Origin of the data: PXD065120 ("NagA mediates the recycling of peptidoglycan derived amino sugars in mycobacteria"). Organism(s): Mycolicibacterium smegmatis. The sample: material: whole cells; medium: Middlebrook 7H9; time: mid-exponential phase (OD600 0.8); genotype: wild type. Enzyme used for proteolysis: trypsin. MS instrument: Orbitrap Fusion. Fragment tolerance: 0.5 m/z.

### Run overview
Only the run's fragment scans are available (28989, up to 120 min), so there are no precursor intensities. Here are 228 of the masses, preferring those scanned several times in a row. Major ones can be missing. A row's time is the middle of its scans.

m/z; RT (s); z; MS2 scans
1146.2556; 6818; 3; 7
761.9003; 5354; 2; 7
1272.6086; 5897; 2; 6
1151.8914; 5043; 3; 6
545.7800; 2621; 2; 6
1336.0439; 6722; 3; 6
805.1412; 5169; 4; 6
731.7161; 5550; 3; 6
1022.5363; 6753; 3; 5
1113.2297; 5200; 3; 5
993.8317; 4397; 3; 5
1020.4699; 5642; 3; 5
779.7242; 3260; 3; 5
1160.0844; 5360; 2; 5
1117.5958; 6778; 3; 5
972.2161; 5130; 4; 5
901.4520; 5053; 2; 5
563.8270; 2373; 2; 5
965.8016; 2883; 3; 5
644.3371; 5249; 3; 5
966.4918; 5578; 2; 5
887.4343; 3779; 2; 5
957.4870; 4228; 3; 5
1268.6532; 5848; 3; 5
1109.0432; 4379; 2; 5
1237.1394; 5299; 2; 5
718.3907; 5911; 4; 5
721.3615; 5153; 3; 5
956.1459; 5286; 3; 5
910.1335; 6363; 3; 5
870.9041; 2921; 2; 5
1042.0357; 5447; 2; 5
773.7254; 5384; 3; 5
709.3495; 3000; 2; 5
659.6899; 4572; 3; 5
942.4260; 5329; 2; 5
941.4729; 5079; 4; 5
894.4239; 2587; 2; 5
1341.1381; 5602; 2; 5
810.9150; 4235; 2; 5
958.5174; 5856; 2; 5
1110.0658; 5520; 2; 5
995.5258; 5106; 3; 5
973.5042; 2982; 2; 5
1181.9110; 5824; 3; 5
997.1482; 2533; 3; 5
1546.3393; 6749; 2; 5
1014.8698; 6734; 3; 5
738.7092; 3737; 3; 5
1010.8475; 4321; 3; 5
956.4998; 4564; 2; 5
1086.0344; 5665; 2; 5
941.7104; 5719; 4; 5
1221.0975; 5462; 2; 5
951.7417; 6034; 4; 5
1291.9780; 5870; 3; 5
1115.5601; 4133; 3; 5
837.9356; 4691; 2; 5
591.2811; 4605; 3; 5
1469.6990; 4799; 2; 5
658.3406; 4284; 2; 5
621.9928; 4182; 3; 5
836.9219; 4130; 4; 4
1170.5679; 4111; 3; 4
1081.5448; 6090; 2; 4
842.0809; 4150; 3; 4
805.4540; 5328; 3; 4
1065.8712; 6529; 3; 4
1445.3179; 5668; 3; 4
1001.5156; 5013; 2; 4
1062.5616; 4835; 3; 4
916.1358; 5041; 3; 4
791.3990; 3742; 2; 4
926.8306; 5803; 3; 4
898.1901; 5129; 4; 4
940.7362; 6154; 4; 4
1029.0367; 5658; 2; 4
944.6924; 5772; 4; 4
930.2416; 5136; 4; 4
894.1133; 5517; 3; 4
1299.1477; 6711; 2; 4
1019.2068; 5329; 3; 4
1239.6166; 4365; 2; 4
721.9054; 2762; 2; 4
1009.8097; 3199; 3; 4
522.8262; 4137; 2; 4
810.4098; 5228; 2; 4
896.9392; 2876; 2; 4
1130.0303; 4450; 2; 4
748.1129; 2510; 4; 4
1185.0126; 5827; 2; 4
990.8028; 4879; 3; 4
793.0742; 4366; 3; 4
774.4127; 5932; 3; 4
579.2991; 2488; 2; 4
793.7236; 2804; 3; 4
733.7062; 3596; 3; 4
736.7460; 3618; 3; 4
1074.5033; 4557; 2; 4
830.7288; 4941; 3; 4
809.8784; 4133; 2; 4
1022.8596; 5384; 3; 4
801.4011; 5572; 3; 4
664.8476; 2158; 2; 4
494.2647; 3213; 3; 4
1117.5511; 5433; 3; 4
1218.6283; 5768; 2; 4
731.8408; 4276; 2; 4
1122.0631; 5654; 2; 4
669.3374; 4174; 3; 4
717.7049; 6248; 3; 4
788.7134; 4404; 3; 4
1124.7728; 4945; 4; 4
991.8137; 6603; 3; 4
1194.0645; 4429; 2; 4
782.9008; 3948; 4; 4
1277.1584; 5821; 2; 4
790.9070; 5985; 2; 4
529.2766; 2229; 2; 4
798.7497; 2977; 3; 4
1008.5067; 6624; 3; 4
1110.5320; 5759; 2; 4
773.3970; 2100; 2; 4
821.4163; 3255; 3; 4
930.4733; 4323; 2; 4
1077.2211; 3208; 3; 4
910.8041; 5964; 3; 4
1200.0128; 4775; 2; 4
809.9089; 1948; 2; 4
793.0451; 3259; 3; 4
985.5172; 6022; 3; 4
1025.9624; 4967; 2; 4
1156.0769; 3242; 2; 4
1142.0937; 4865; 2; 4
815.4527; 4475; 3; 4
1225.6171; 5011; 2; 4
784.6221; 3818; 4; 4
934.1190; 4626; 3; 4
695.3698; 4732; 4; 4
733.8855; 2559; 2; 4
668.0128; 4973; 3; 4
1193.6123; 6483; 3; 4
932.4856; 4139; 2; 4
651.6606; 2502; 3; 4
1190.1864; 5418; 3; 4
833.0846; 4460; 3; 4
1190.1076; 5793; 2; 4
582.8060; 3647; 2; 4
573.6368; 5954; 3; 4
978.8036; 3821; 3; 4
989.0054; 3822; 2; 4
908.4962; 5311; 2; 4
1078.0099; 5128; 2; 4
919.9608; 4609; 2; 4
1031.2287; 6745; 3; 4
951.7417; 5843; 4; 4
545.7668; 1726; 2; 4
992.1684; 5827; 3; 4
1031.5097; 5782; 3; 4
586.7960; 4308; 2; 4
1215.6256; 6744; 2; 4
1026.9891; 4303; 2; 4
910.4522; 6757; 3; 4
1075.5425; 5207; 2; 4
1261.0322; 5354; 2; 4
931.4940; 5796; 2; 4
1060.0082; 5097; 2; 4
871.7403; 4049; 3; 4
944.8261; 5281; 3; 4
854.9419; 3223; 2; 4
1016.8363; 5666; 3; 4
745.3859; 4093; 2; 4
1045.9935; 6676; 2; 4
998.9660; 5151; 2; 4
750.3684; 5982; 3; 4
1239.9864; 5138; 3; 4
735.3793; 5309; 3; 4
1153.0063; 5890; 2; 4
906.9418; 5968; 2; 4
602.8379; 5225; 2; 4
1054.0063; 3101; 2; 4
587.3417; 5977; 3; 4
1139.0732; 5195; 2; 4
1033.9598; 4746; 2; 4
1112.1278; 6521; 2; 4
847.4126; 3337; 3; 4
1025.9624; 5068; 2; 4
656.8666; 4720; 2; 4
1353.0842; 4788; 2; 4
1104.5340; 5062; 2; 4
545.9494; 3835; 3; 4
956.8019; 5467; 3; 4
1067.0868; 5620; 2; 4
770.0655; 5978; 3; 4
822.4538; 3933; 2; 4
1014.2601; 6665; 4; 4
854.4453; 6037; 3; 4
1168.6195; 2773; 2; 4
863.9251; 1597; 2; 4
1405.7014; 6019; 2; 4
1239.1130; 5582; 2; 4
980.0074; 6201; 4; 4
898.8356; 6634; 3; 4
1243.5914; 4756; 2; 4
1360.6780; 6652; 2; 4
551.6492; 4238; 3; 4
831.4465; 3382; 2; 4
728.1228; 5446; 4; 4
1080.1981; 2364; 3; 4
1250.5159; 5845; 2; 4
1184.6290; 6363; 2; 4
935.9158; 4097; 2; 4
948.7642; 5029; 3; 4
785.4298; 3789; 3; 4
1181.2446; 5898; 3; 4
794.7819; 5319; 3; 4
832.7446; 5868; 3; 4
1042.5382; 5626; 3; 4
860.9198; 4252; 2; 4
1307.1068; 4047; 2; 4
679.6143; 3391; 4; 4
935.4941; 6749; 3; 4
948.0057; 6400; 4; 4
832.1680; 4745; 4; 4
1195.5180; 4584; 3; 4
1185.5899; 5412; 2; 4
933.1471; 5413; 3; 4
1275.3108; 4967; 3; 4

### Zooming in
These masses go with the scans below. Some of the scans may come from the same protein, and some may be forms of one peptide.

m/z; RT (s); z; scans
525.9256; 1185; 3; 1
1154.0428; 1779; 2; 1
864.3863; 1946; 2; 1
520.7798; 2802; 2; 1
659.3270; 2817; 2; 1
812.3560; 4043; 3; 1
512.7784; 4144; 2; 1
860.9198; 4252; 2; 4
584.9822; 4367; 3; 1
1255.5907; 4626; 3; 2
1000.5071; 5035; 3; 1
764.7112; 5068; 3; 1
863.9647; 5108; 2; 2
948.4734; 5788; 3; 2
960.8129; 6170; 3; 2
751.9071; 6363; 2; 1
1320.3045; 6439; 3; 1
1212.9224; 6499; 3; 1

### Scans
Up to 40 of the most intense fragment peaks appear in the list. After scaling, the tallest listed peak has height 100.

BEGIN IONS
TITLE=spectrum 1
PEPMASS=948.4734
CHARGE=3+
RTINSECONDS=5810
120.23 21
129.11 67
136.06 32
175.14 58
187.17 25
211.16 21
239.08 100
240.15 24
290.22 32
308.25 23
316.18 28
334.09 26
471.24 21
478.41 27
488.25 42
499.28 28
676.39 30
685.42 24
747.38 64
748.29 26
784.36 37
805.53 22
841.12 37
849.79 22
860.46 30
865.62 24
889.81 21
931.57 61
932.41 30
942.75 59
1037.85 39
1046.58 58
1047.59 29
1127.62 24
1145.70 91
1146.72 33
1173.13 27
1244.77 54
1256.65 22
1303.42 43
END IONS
Candidates, best first:
1. HTIFGEVVDEESQKVVDAIASTPTDR (0.99)
From: Peptidyl-prolyl cis-trans isomerase (MSMEG_0024, A0QNF6)
Interpreted peaks: 175.14 y1+ +R, 290.22 y2+ +D, 488.25 y4+ +PT, 676.39 y6+ +ST, 747.38 y7+ +A, 860.46 y8+ +I, 931.57 y9+ +A, 1046.58 y10+ +D, 1145.70 y11+ +V, 1244.77 y12+ +V, 1173.13 y22++, 1303.42 y24++ +IF, 239.08 b2+ +HT, 499.28 b4+ +IF, 685.42 b6+ +GE, 784.36 b7+ +V, 1256.65 b11+, 841.12 b15-H2O++, 211.16 a2+, 471.24 y4-NH3+ or a4+, 1127.62 b10+ or y11-H2O+, 942.75 prec-H2O+++, 748.29 y7+ iso1, 932.41 y9+ iso1, 1047.59 y10+ iso1, 1146.72 y11+ iso1

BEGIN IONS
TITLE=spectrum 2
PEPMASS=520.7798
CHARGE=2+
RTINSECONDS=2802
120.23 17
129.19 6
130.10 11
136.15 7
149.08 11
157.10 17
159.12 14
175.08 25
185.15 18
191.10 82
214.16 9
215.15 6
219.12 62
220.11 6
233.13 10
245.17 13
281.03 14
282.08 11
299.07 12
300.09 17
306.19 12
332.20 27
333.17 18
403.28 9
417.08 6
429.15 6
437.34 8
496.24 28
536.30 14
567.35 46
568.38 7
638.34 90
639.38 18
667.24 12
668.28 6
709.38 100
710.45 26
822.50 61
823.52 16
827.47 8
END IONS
Candidates, best first:
1. AFLAAAYASR (0.99)
From: Diol/glycerol dehydratase large subunit domain-containing protein (MSMEI_1510, I7FGK5)
Interpreted peaks: 175.08 y1+ +R, 333.17 y3+ +AS, 496.24 y4+ +Y, 567.35 y5+ +A, 638.34 y6+ +A, 709.38 y7+ +A, 822.50 y8+ +L, 219.12 b2+ +AF, 332.20 b3+ +L, 403.28 b4+ +A, 157.10 y1-H2O+, 245.17 y2-NH3+, 191.10 a2+, 120.23 imm F, 136.15 imm Y, 568.38 y5+ iso1, 639.38 y6+ iso1, 710.45 y7+ iso1, 823.52 y8+ iso1

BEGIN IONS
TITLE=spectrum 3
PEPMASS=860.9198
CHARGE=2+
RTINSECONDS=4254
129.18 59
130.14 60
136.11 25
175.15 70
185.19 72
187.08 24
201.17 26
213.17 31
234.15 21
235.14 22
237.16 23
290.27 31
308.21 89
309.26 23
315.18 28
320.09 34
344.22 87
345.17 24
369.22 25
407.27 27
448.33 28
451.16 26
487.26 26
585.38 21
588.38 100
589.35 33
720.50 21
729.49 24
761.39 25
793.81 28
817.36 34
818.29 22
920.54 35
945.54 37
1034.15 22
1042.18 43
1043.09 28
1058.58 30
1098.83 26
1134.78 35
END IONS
Candidates, best first:
1. VIDGFMIQGGDPTGTGR (0.90)
From: Peptidyl-prolyl cis-trans isomerase (MSMEG_0024, A0QNF6)
Interpreted peaks: 175.15 y1+ +R, 588.38 y6+, 817.36 y9+ +GGD, 945.54 y10+ +Q, 1058.58 y11+ +I, 213.17 b2+ +VI, 315.18 y3-H2O+, 185.19 a2+, 589.35 y6+ iso1, 818.29 y9+ iso1

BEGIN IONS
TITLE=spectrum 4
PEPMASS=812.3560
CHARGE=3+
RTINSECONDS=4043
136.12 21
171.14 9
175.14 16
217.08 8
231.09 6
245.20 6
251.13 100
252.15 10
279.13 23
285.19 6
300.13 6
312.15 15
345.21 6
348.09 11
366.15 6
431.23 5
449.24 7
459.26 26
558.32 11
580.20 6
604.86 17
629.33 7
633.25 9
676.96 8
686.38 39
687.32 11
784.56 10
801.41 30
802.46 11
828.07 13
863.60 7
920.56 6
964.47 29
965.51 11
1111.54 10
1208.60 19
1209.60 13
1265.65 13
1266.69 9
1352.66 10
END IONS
Candidates, best first:
1. DYSTENASGGTSGPFYDGAVFHR (0.99)
From: Peptidyl-prolyl cis-trans isomerase (MSMEG_0024, A0QNF6)
Interpreted peaks: 175.14 y1+ +R, 312.15 y2+ +H, 459.26 y3+ +F, 558.32 y4+ +V, 629.33 y5+ +A, 686.38 y6+ +G, 801.41 y7+ +D, 964.47 y8+ +Y, 1111.54 y9+ +F, 1208.60 y10+ +P, 604.86 y10++, 1265.65 y11+ +G, 633.25 y11++, 1352.66 y12+ +S, 676.96 y12++, 784.56 y15++ +GGT, 828.07 y16++ +S, 863.60 y17++ +A, 920.56 y18++ +N, 279.13 b2+ +DY, 366.15 b3+ +S, 348.09 b3-H2O+, 449.24 b4-H2O+, 251.13 a2+, 136.12 imm Y, 687.32 y6+ iso1, 802.46 y7+ iso1, 965.51 y8+ iso1, 1209.60 y10+ iso1, 1266.69 y11+ iso1

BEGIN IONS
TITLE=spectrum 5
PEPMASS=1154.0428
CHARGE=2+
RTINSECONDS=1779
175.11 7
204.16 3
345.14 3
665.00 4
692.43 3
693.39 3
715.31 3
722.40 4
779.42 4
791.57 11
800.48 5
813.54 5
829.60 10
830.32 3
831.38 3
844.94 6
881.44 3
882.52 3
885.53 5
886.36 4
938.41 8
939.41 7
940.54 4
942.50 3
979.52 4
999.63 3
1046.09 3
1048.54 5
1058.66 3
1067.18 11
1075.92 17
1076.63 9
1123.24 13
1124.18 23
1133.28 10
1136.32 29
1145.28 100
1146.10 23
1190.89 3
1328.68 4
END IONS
Candidates, best first:
1. SYQLTDRDTEREHMAEAVR (0.90)
From: Polysaccharide deacetylase family protein (MSMEG_5728, A0R473)
Interpreted peaks: 175.11 y1+ +R, 345.14 y3+ +AV, 813.54 y7+, 942.50 y8+ +E, 1328.68 y11+ +TER, 665.00 y11++, 722.40 y12++ +D, 800.48 y13++ +R, 979.52 b8+, 1067.18 b18++, 791.57 y13-H2O++, 1145.28 prec-H2O++

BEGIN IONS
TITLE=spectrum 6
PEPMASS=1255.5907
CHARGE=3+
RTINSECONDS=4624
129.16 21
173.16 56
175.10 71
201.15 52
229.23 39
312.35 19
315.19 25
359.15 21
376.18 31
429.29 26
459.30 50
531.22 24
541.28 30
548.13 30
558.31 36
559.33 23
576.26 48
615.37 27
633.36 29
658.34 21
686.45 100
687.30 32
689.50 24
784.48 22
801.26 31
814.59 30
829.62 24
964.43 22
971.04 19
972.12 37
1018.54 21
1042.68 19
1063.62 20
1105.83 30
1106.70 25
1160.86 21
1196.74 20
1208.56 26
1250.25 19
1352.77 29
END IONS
Compared with scan 4, this peptide measures about 1329.70 Da heavier. Shared peaks include that scan's y2+, y3+, y4+, y6+, y7+, y8+, y10+ and y11++.
Candidates, best first:
1. TVNNFVGLAQGTKDYSTENASGGTSGPFYDGAVFHR (0.90)
From: Peptidyl-prolyl cis-trans isomerase (MSMEG_0024, A0QNF6)
Interpreted peaks: 175.10 y1+ +R, 312.35 y2+ +H, 459.30 y3+ +F, 558.31 y4+ +V, 686.45 y6+ +GA, 801.26 y7+ +D, 964.43 y8+ +Y, 1208.56 y10+ +PF, 633.36 y11++ +G, 1160.86 y22++, 201.15 b2+ +TV, 315.19 b3+ +N, 429.29 b4+ +N, 576.26 b5+ +F, 541.28 y4-NH3+, 658.34 b6-NH3+, 173.16 a2+, 784.48 y15++ or y7-NH3+, 1352.77 y12+ or y26-NH3++, 687.30 y6+ iso1

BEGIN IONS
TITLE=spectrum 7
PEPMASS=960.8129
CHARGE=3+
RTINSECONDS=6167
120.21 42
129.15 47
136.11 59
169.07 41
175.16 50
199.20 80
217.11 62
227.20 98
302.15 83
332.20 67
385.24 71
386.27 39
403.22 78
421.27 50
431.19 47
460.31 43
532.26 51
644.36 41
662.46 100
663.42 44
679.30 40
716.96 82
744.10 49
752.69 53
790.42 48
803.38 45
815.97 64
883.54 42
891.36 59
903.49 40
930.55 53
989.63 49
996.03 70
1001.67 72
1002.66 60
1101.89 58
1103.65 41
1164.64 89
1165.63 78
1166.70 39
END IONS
Candidates, best first:
1. FPGFTEPDPSYHGVVFAELGAPAYALK (0.90)
From: O-acetylhomoserine sulfhydrylase (MSMEG_1652, A0QSZ1)
Interpreted peaks: 662.46 y6+, 790.42 y8+ +GA, 903.49 y9+ +L, 1103.65 y11+ +AE, 1101.89 y21++, 302.15 b3+ +FPG, 679.30 b6+ +FTE, 891.36 b8+ +PD, 716.96 b13++, 815.97 b15++ +VV, 989.63 b18++ +FAE, 129.15 y1-H2O+, 644.36 y6-H2O+, 217.11 a2+, 120.21 imm F, 136.11 imm Y, 663.42 y6+ iso1

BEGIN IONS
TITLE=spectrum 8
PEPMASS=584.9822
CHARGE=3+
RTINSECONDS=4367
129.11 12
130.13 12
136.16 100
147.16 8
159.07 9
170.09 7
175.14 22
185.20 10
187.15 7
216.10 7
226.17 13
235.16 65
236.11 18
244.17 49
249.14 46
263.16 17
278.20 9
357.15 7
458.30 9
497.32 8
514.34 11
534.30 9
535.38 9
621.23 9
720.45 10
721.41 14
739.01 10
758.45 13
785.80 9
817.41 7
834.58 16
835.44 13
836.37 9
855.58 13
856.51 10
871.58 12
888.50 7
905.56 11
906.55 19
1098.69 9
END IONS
Candidates, best first:
1. LYGGTYNLLHYTLPK (0.99)
From: O-acetylhomoserine sulfhydrylase (MSMEG_1652, A0QSZ1)
Interpreted peaks: 147.16 y1+ +K, 244.17 y2+ +P, 357.15 y3+ +L, 458.30 y4+ +T, 758.45 y6+ +HY, 871.58 y7+ +L, 1098.69 y9+ +NL, 739.01 y13++, 129.11 y1-H2O+, 226.17 y2-H2O+, 249.14 a2+, 136.16 imm Y

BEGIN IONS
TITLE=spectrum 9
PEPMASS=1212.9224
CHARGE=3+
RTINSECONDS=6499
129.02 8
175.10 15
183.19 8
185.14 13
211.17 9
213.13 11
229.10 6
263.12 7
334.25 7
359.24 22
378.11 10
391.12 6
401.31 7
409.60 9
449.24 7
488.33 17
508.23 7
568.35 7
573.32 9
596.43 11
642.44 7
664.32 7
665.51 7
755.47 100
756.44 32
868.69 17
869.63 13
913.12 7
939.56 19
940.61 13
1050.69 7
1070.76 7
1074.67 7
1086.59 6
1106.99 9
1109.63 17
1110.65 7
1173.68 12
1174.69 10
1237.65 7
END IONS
Candidates, best first:
1. ADFDFIDQFIADHAIDVATTEQSM[Oxidation]ALPAVEIAR (0.90)
From: Diol/glycerol dehydratase large subunit domain-containing protein (MSMEI_1510, I7FGK5)
Interpreted peaks: 175.10 y1+ +R, 359.24 y3+ +IA, 488.33 y4+ +E, 755.47 y7+ +PAV, 378.11 y7++, 868.69 y8+ +L, 939.56 y9+ +A, 1086.59 y10+ +M[Oxidation], 1173.68 y11+ +S, 334.25 b3+ +ADF, 449.24 b4+ +D, 229.10 y2-NH3+, 568.35 a5+, 756.44 y7+ iso1, 940.61 y9+ iso1, 1174.69 y11+ iso1

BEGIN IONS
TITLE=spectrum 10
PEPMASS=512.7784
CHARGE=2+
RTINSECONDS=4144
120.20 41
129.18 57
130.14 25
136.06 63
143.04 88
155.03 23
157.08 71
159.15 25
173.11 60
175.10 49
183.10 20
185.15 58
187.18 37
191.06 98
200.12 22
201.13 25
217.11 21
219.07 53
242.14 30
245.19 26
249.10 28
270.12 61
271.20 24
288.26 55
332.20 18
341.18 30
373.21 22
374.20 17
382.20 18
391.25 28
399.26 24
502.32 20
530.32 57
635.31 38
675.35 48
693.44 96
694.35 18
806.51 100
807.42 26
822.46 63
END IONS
Candidates, best first:
1. SMLYLEIR (0.99)
From: Diol/glycerol dehydratase large subunit domain-containing protein (MSMEI_1510, I7FGK5)
Interpreted peaks: 175.10 y1+ +R, 288.26 y2+ +I, 530.32 y4+ +LE, 693.44 y5+ +Y, 806.51 y6+ +L, 219.07 b2+ +SM, 332.20 b3+ +L, 157.08 y1-H2O+, 270.12 y2-H2O+, 399.26 y3-H2O+, 201.13 b2-H2O+, 191.06 a2+, 136.06 imm Y, 694.35 y5+ iso1, 807.42 y6+ iso1

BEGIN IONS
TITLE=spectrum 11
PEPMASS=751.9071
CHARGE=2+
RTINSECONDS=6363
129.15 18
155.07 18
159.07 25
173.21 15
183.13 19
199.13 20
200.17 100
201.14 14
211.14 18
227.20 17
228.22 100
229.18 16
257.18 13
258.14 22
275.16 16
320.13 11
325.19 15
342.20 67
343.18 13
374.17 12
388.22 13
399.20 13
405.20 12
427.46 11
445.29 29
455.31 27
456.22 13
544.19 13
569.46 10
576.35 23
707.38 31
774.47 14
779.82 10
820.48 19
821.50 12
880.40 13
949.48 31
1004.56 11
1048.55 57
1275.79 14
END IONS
Candidates, best first:
1. NLNIVEIMMGIQK (0.99)
From: Diol/glycerol dehydratase large subunit domain-containing protein (MSMEI_1510, I7FGK5)
Interpreted peaks: 275.16 y2+ +QK, 388.22 y3+ +I, 445.29 y4+ +G, 576.35 y5+ +M, 707.38 y6+ +M, 820.48 y7+ +I, 949.48 y8+ +E, 1048.55 y9+ +V, 1275.79 y11+ +NI, 228.22 b2+ +NL, 342.20 b3+ +N, 455.31 b4+ +I, 129.15 y1-H2O+, 257.18 y2-H2O+, 258.14 y2-NH3+, 211.14 b2-NH3+, 325.19 b3-NH3+, 200.17 a2+, 821.50 y7+ iso1

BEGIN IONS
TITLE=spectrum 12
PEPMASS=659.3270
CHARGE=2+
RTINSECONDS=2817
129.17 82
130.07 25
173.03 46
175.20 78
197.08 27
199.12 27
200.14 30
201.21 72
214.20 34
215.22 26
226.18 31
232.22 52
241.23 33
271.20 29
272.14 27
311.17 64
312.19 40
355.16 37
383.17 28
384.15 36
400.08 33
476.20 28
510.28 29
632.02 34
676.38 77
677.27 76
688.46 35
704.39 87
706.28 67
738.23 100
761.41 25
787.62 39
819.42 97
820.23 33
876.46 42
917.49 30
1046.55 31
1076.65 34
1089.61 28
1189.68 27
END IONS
Candidates, best first:
1. VENGVIVEMDGR (0.99)
From: Diol/glycerol dehydratase large subunit domain-containing protein (MSMEI_1510, I7FGK5)
Interpreted peaks: 175.20 y1+ +R, 232.22 y2+ +G, 706.28 y6+, 819.42 y7+ +I, 1089.61 y10+ +NGV, 400.08 b4+, 214.20 y2-H2O+, 383.17 b4-NH3+, 201.21 a2+, 820.23 y7+ iso1

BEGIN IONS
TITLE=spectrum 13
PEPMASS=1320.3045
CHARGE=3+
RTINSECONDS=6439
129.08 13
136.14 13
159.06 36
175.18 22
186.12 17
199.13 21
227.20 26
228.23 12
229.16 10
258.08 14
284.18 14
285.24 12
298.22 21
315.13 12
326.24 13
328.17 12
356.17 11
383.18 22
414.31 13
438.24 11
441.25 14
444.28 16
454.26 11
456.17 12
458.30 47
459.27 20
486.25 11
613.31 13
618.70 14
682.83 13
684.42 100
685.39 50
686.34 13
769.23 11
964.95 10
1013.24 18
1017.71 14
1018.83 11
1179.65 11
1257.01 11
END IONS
Candidates, best first:
1. LLEERPVNLDGFVQEWPEVGMVAMDSAFDPEPSVR (0.60)
From: Diol/glycerol dehydratase large subunit domain-containing protein (MSMEI_1510, I7FGK5), if the peptide is right
Interpreted peaks: 175.18 y1+ +R, 458.30 y4+ +PSV, 684.42 y6+ +PE, 1017.71 y19++, 227.20 b2+ +LL, 356.17 b3+ +E, 1179.65 b10+, 441.25 y4-NH3+, 199.13 a2+, 328.17 a3+, 159.06 imm W, 459.27 y4+ iso1, 685.39 y6+ iso1

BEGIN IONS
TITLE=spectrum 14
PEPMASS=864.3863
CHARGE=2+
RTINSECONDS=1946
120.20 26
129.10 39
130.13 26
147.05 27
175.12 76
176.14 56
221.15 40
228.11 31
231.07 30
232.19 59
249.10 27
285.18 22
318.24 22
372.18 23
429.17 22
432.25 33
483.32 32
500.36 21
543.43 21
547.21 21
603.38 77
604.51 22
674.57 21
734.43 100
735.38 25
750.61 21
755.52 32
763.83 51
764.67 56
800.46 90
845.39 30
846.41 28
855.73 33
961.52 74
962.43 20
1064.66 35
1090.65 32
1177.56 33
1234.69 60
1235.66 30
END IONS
Candidates, best first:
1. FTSGTGSEVQMGNAEGR (0.99)
From: Diol/glycerol dehydratase large subunit domain-containing protein (MSMEI_1510, I7FGK5)
Interpreted peaks: 175.12 y1+ +R, 232.19 y2+ +G, 432.25 y4+ +AE, 603.38 y6+ +GN, 734.43 y7+ +M, 961.52 y9+ +VQ, 1090.65 y10+ +E, 1177.56 y11+ +S, 1234.69 y12+ +G, 249.10 b2+ +FT, 845.39 y8-NH3+, 318.24 b3-H2O+, 221.15 a2+, 855.73 prec-H2O++, 604.51 y6+ iso1, 735.38 y7+ iso1, 962.43 y9+ iso1, 1235.66 y12+ iso1

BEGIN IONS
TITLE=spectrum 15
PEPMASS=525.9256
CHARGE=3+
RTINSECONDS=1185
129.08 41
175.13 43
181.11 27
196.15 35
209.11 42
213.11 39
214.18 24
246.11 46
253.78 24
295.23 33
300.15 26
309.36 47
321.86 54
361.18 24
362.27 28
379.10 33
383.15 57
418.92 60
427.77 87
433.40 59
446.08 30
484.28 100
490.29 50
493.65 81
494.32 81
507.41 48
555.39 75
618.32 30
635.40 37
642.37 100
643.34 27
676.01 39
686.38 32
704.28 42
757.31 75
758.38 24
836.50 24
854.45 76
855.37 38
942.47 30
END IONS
Candidates, best first:
1. QIHAGQSPDSATHAR (0.99)
From: O-acetylhomoserine sulfhydrylase (MSMEG_1652, A0QSZ1)
Interpreted peaks: 175.13 y1+ +R, 246.11 y2+ +A, 383.15 y3+ +H, 484.28 y4+ +T, 555.39 y5+ +A, 642.37 y6+ +S, 321.86 y6++, 757.31 y7+ +D, 854.45 y8+ +P, 427.77 y8++, 507.41 b5+, 635.40 b6+ +Q, 836.50 y8-H2O+, 361.18 b3-H2O+, 181.11 b3-H2O++, 379.10 b3+ or y7++, 643.34 y6+ iso1, 758.38 y7+ iso1, 855.37 y8+ iso1

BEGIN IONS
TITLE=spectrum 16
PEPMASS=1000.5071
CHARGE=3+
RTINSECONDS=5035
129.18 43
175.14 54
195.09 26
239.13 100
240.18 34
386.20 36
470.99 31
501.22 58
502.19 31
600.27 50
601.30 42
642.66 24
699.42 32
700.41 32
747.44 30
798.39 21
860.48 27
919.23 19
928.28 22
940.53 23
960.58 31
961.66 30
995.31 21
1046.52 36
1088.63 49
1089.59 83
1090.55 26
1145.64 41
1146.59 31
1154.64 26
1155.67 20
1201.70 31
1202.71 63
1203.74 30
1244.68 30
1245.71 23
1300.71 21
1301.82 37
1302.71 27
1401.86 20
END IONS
Compared with scan 1, this peptide measures about 156.10 Da heavier. Recurring here: that scan's y1+, y7+, y8+, y10+, y11+ and y12+. Shifted by that mass: that scan's b7+ to 940.53 (b8+ here).
Candidates, best first:
1. RHTIFGEVVDEESQKVVDAIASTPTDR (0.90)
From: Peptidyl-prolyl cis-trans isomerase (MSMEG_0024, A0QNF6)
Interpreted peaks: 175.14 y1+ +R, 747.44 y7+, 860.48 y8+ +I, 1046.52 y10+ +DA, 1145.64 y11+ +V, 1244.68 y12+ +V, 940.53 b8+, 470.99 b8++, 1154.64 b10+ +VD, 642.66 b11++ +E, 928.28 b16++, 919.23 b16-H2O++, 129.18 a1+, 1146.59 y11+ iso1, 1155.67 b10+ iso1, 1245.71 y12+ iso1

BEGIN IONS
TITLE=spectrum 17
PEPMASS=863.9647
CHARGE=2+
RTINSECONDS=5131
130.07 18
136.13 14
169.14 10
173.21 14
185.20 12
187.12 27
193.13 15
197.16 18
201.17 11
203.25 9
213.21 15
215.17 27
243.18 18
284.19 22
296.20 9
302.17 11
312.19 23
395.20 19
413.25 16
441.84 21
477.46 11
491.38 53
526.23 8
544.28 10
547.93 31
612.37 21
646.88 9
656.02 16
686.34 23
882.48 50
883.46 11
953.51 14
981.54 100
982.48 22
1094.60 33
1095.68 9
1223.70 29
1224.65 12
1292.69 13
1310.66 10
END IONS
Candidates, best first:
1. SDRPTEPVVIESITIA (0.90)
From: Peptidyl-prolyl cis-trans isomerase (MSMEG_0024, A0QNF6)
Interpreted peaks: 203.25 y2+ +IA, 686.34 b6+, 882.48 b8+ +PV, 441.84 b8++, 981.54 b9+ +V, 491.38 b9++, 1094.60 b10+ +I, 547.93 b10++, 1223.70 b11+ +E, 612.37 b11++, 1310.66 b12+ +S, 656.02 b12++, 185.20 y2-H2O+, 1292.69 b12-H2O+, 953.51 a9+, 883.46 b8+ iso1, 982.48 b9+ iso1, 1095.68 b10+ iso1, 1224.65 b11+ iso1

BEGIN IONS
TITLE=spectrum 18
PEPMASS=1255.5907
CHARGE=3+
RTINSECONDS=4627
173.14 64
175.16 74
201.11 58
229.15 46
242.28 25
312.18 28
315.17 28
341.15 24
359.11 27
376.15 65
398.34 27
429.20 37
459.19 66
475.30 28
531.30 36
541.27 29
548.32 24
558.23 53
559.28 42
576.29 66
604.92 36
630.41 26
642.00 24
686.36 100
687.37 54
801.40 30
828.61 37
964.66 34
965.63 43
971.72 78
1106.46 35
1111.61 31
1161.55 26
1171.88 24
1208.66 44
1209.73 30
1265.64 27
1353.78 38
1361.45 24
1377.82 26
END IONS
Same precursor as scan 6 and at about the same time. The peaks in common include scan 6's y1+, y2+, y3+, y4+, y6+, y7+, y8+ and y10+.
Candidates, best first:
1. TVNNFVGLAQGTKDYSTENASGGTSGPFYDGAVFHR (0.90)
From: Peptidyl-prolyl cis-trans isomerase (MSMEG_0024, A0QNF6)
Interpreted peaks: 175.16 y1+ +R, 312.18 y2+ +H, 459.19 y3+ +F, 558.23 y4+ +V, 686.36 y6+ +GA, 801.40 y7+ +D, 964.66 y8+ +Y, 1111.61 y9+ +F, 1208.66 y10+ +P, 604.92 y10++, 1265.64 y11+ +G, 1361.45 y26++, 201.11 b2+ +TV, 315.17 b3+ +N, 429.20 b4+ +N, 576.29 b5+ +F, 541.27 y4-NH3+, 173.14 a2+, 548.32 a5+, 687.37 y6+ iso1, 1209.73 y10+ iso1

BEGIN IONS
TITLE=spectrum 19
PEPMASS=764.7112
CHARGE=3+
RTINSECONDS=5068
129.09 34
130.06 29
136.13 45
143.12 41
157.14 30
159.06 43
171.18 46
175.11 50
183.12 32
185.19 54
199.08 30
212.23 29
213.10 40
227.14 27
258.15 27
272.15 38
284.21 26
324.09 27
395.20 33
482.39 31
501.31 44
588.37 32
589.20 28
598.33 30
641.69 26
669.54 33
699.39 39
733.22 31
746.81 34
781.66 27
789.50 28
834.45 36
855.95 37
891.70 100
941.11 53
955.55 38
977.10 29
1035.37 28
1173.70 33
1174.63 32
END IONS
Candidates, best first:
1. NPEAVAAFTELGHEIAC[Carbamidomethyl]HGLR (0.90)
From: Polysaccharide deacetylase family protein (MSMEG_5728, A0R473)
Interpreted peaks: 175.11 y1+ +R, 482.39 y4+ +HGL, 955.55 y8+, 746.81 y13++, 855.95 y15++ +AF, 891.70 y16++ +A, 941.11 y17++ +V, 212.23 b2+ +NP, 669.54 b13++, 157.14 y1-H2O+, 324.09 b3-NH3+, 781.66 b15-H2O++

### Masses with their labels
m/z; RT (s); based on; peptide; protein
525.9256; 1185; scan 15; QIHAGQSPDSATHAR; O-acetylhomoserine sulfhydrylase (A0QSZ1)
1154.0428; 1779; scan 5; SYQLTDRDTEREHMAEAVR; Polysaccharide deacetylase family protein (A0R473)
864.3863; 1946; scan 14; FTSGTGSEVQMGNAEGR; Diol/glycerol dehydratase large subunit domain-containing protein (I7FGK5)
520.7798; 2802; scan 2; AFLAAAYASR; Diol/glycerol dehydratase large subunit domain-containing protein (I7FGK5)
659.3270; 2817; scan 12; VENGVIVEMDGR; Diol/glycerol dehydratase large subunit domain-containing protein (I7FGK5)
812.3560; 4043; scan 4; DYSTENASGGTSGPFYDGAVFHR; Peptidyl-prolyl cis-trans isomerase (A0QNF6)
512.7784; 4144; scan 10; SMLYLEIR; Diol/glycerol dehydratase large subunit domain-containing protein (I7FGK5)
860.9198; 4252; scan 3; VIDGFMIQGGDPTGTGR; Peptidyl-prolyl cis-trans isomerase (A0QNF6)
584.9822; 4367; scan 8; LYGGTYNLLHYTLPK; O-acetylhomoserine sulfhydrylase (A0QSZ1)
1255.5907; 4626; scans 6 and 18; TVNNFVGLAQGTKDYSTENASGGTSGPFYDGAVFHR; Peptidyl-prolyl cis-trans isomerase (A0QNF6)
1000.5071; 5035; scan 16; RHTIFGEVVDEESQKVVDAIASTPTDR; Peptidyl-prolyl cis-trans isomerase (A0QNF6)
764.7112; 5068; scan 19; NPEAVAAFTELGHEIAC[Carbamidomethyl]HGLR; Polysaccharide deacetylase family protein (A0R473)
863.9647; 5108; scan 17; SDRPTEPVVIESITIA; Peptidyl-prolyl cis-trans isomerase (A0QNF6)
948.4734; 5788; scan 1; HTIFGEVVDEESQKVVDAIASTPTDR; Peptidyl-prolyl cis-trans isomerase (A0QNF6)
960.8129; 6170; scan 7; FPGFTEPDPSYHGVVFAELGAPAYALK; O-acetylhomoserine sulfhydrylase (A0QSZ1)
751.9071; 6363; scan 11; NLNIVEIMMGIQK; Diol/glycerol dehydratase large subunit domain-containing protein (I7FGK5)
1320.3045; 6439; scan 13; LLEERPVNLDGFVQEWPEVGMVAMDSAFDPEPSVR (uncertain); Diol/glycerol dehydratase large subunit domain-containing protein (I7FGK5), if the peptide is right
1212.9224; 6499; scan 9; ADFDFIDQFIADHAIDVATTEQSM[Oxidation]ALPAVEIAR; Diol/glycerol dehydratase large subunit domain-containing protein (I7FGK5)

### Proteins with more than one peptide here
- Scans 1, 3, 4, 6, 16, 17 and 18: 6 peptides of Peptidyl-prolyl cis-trans isomerase (MSMEG_0024, A0QNF6). These scans cover residues 31-83 and 133-175 of its 175 residues.
- Scans 2, 9, 10, 11, 12 and 14: 6 peptides of Diol/glycerol dehydratase large subunit domain-containing protein (MSMEI_1510, I7FGK5). These scans cover residues 55-66, 69-101, 131-143, 255-264 and 270-294 of its 570 residues. Scan 13 may belong here too.
- Scans 5 and 19: 2 peptides of Polysaccharide deacetylase family protein (MSMEG_5728, A0R473). These scans cover residues 106-126 and 129-147 of its 299 residues.
- Scans 7, 8 and 15: 3 peptides of O-acetylhomoserine sulfhydrylase (MSMEG_1652, A0QSZ1). These scans cover residues 16-30, 115-129 and 240-266 of its 443 residues.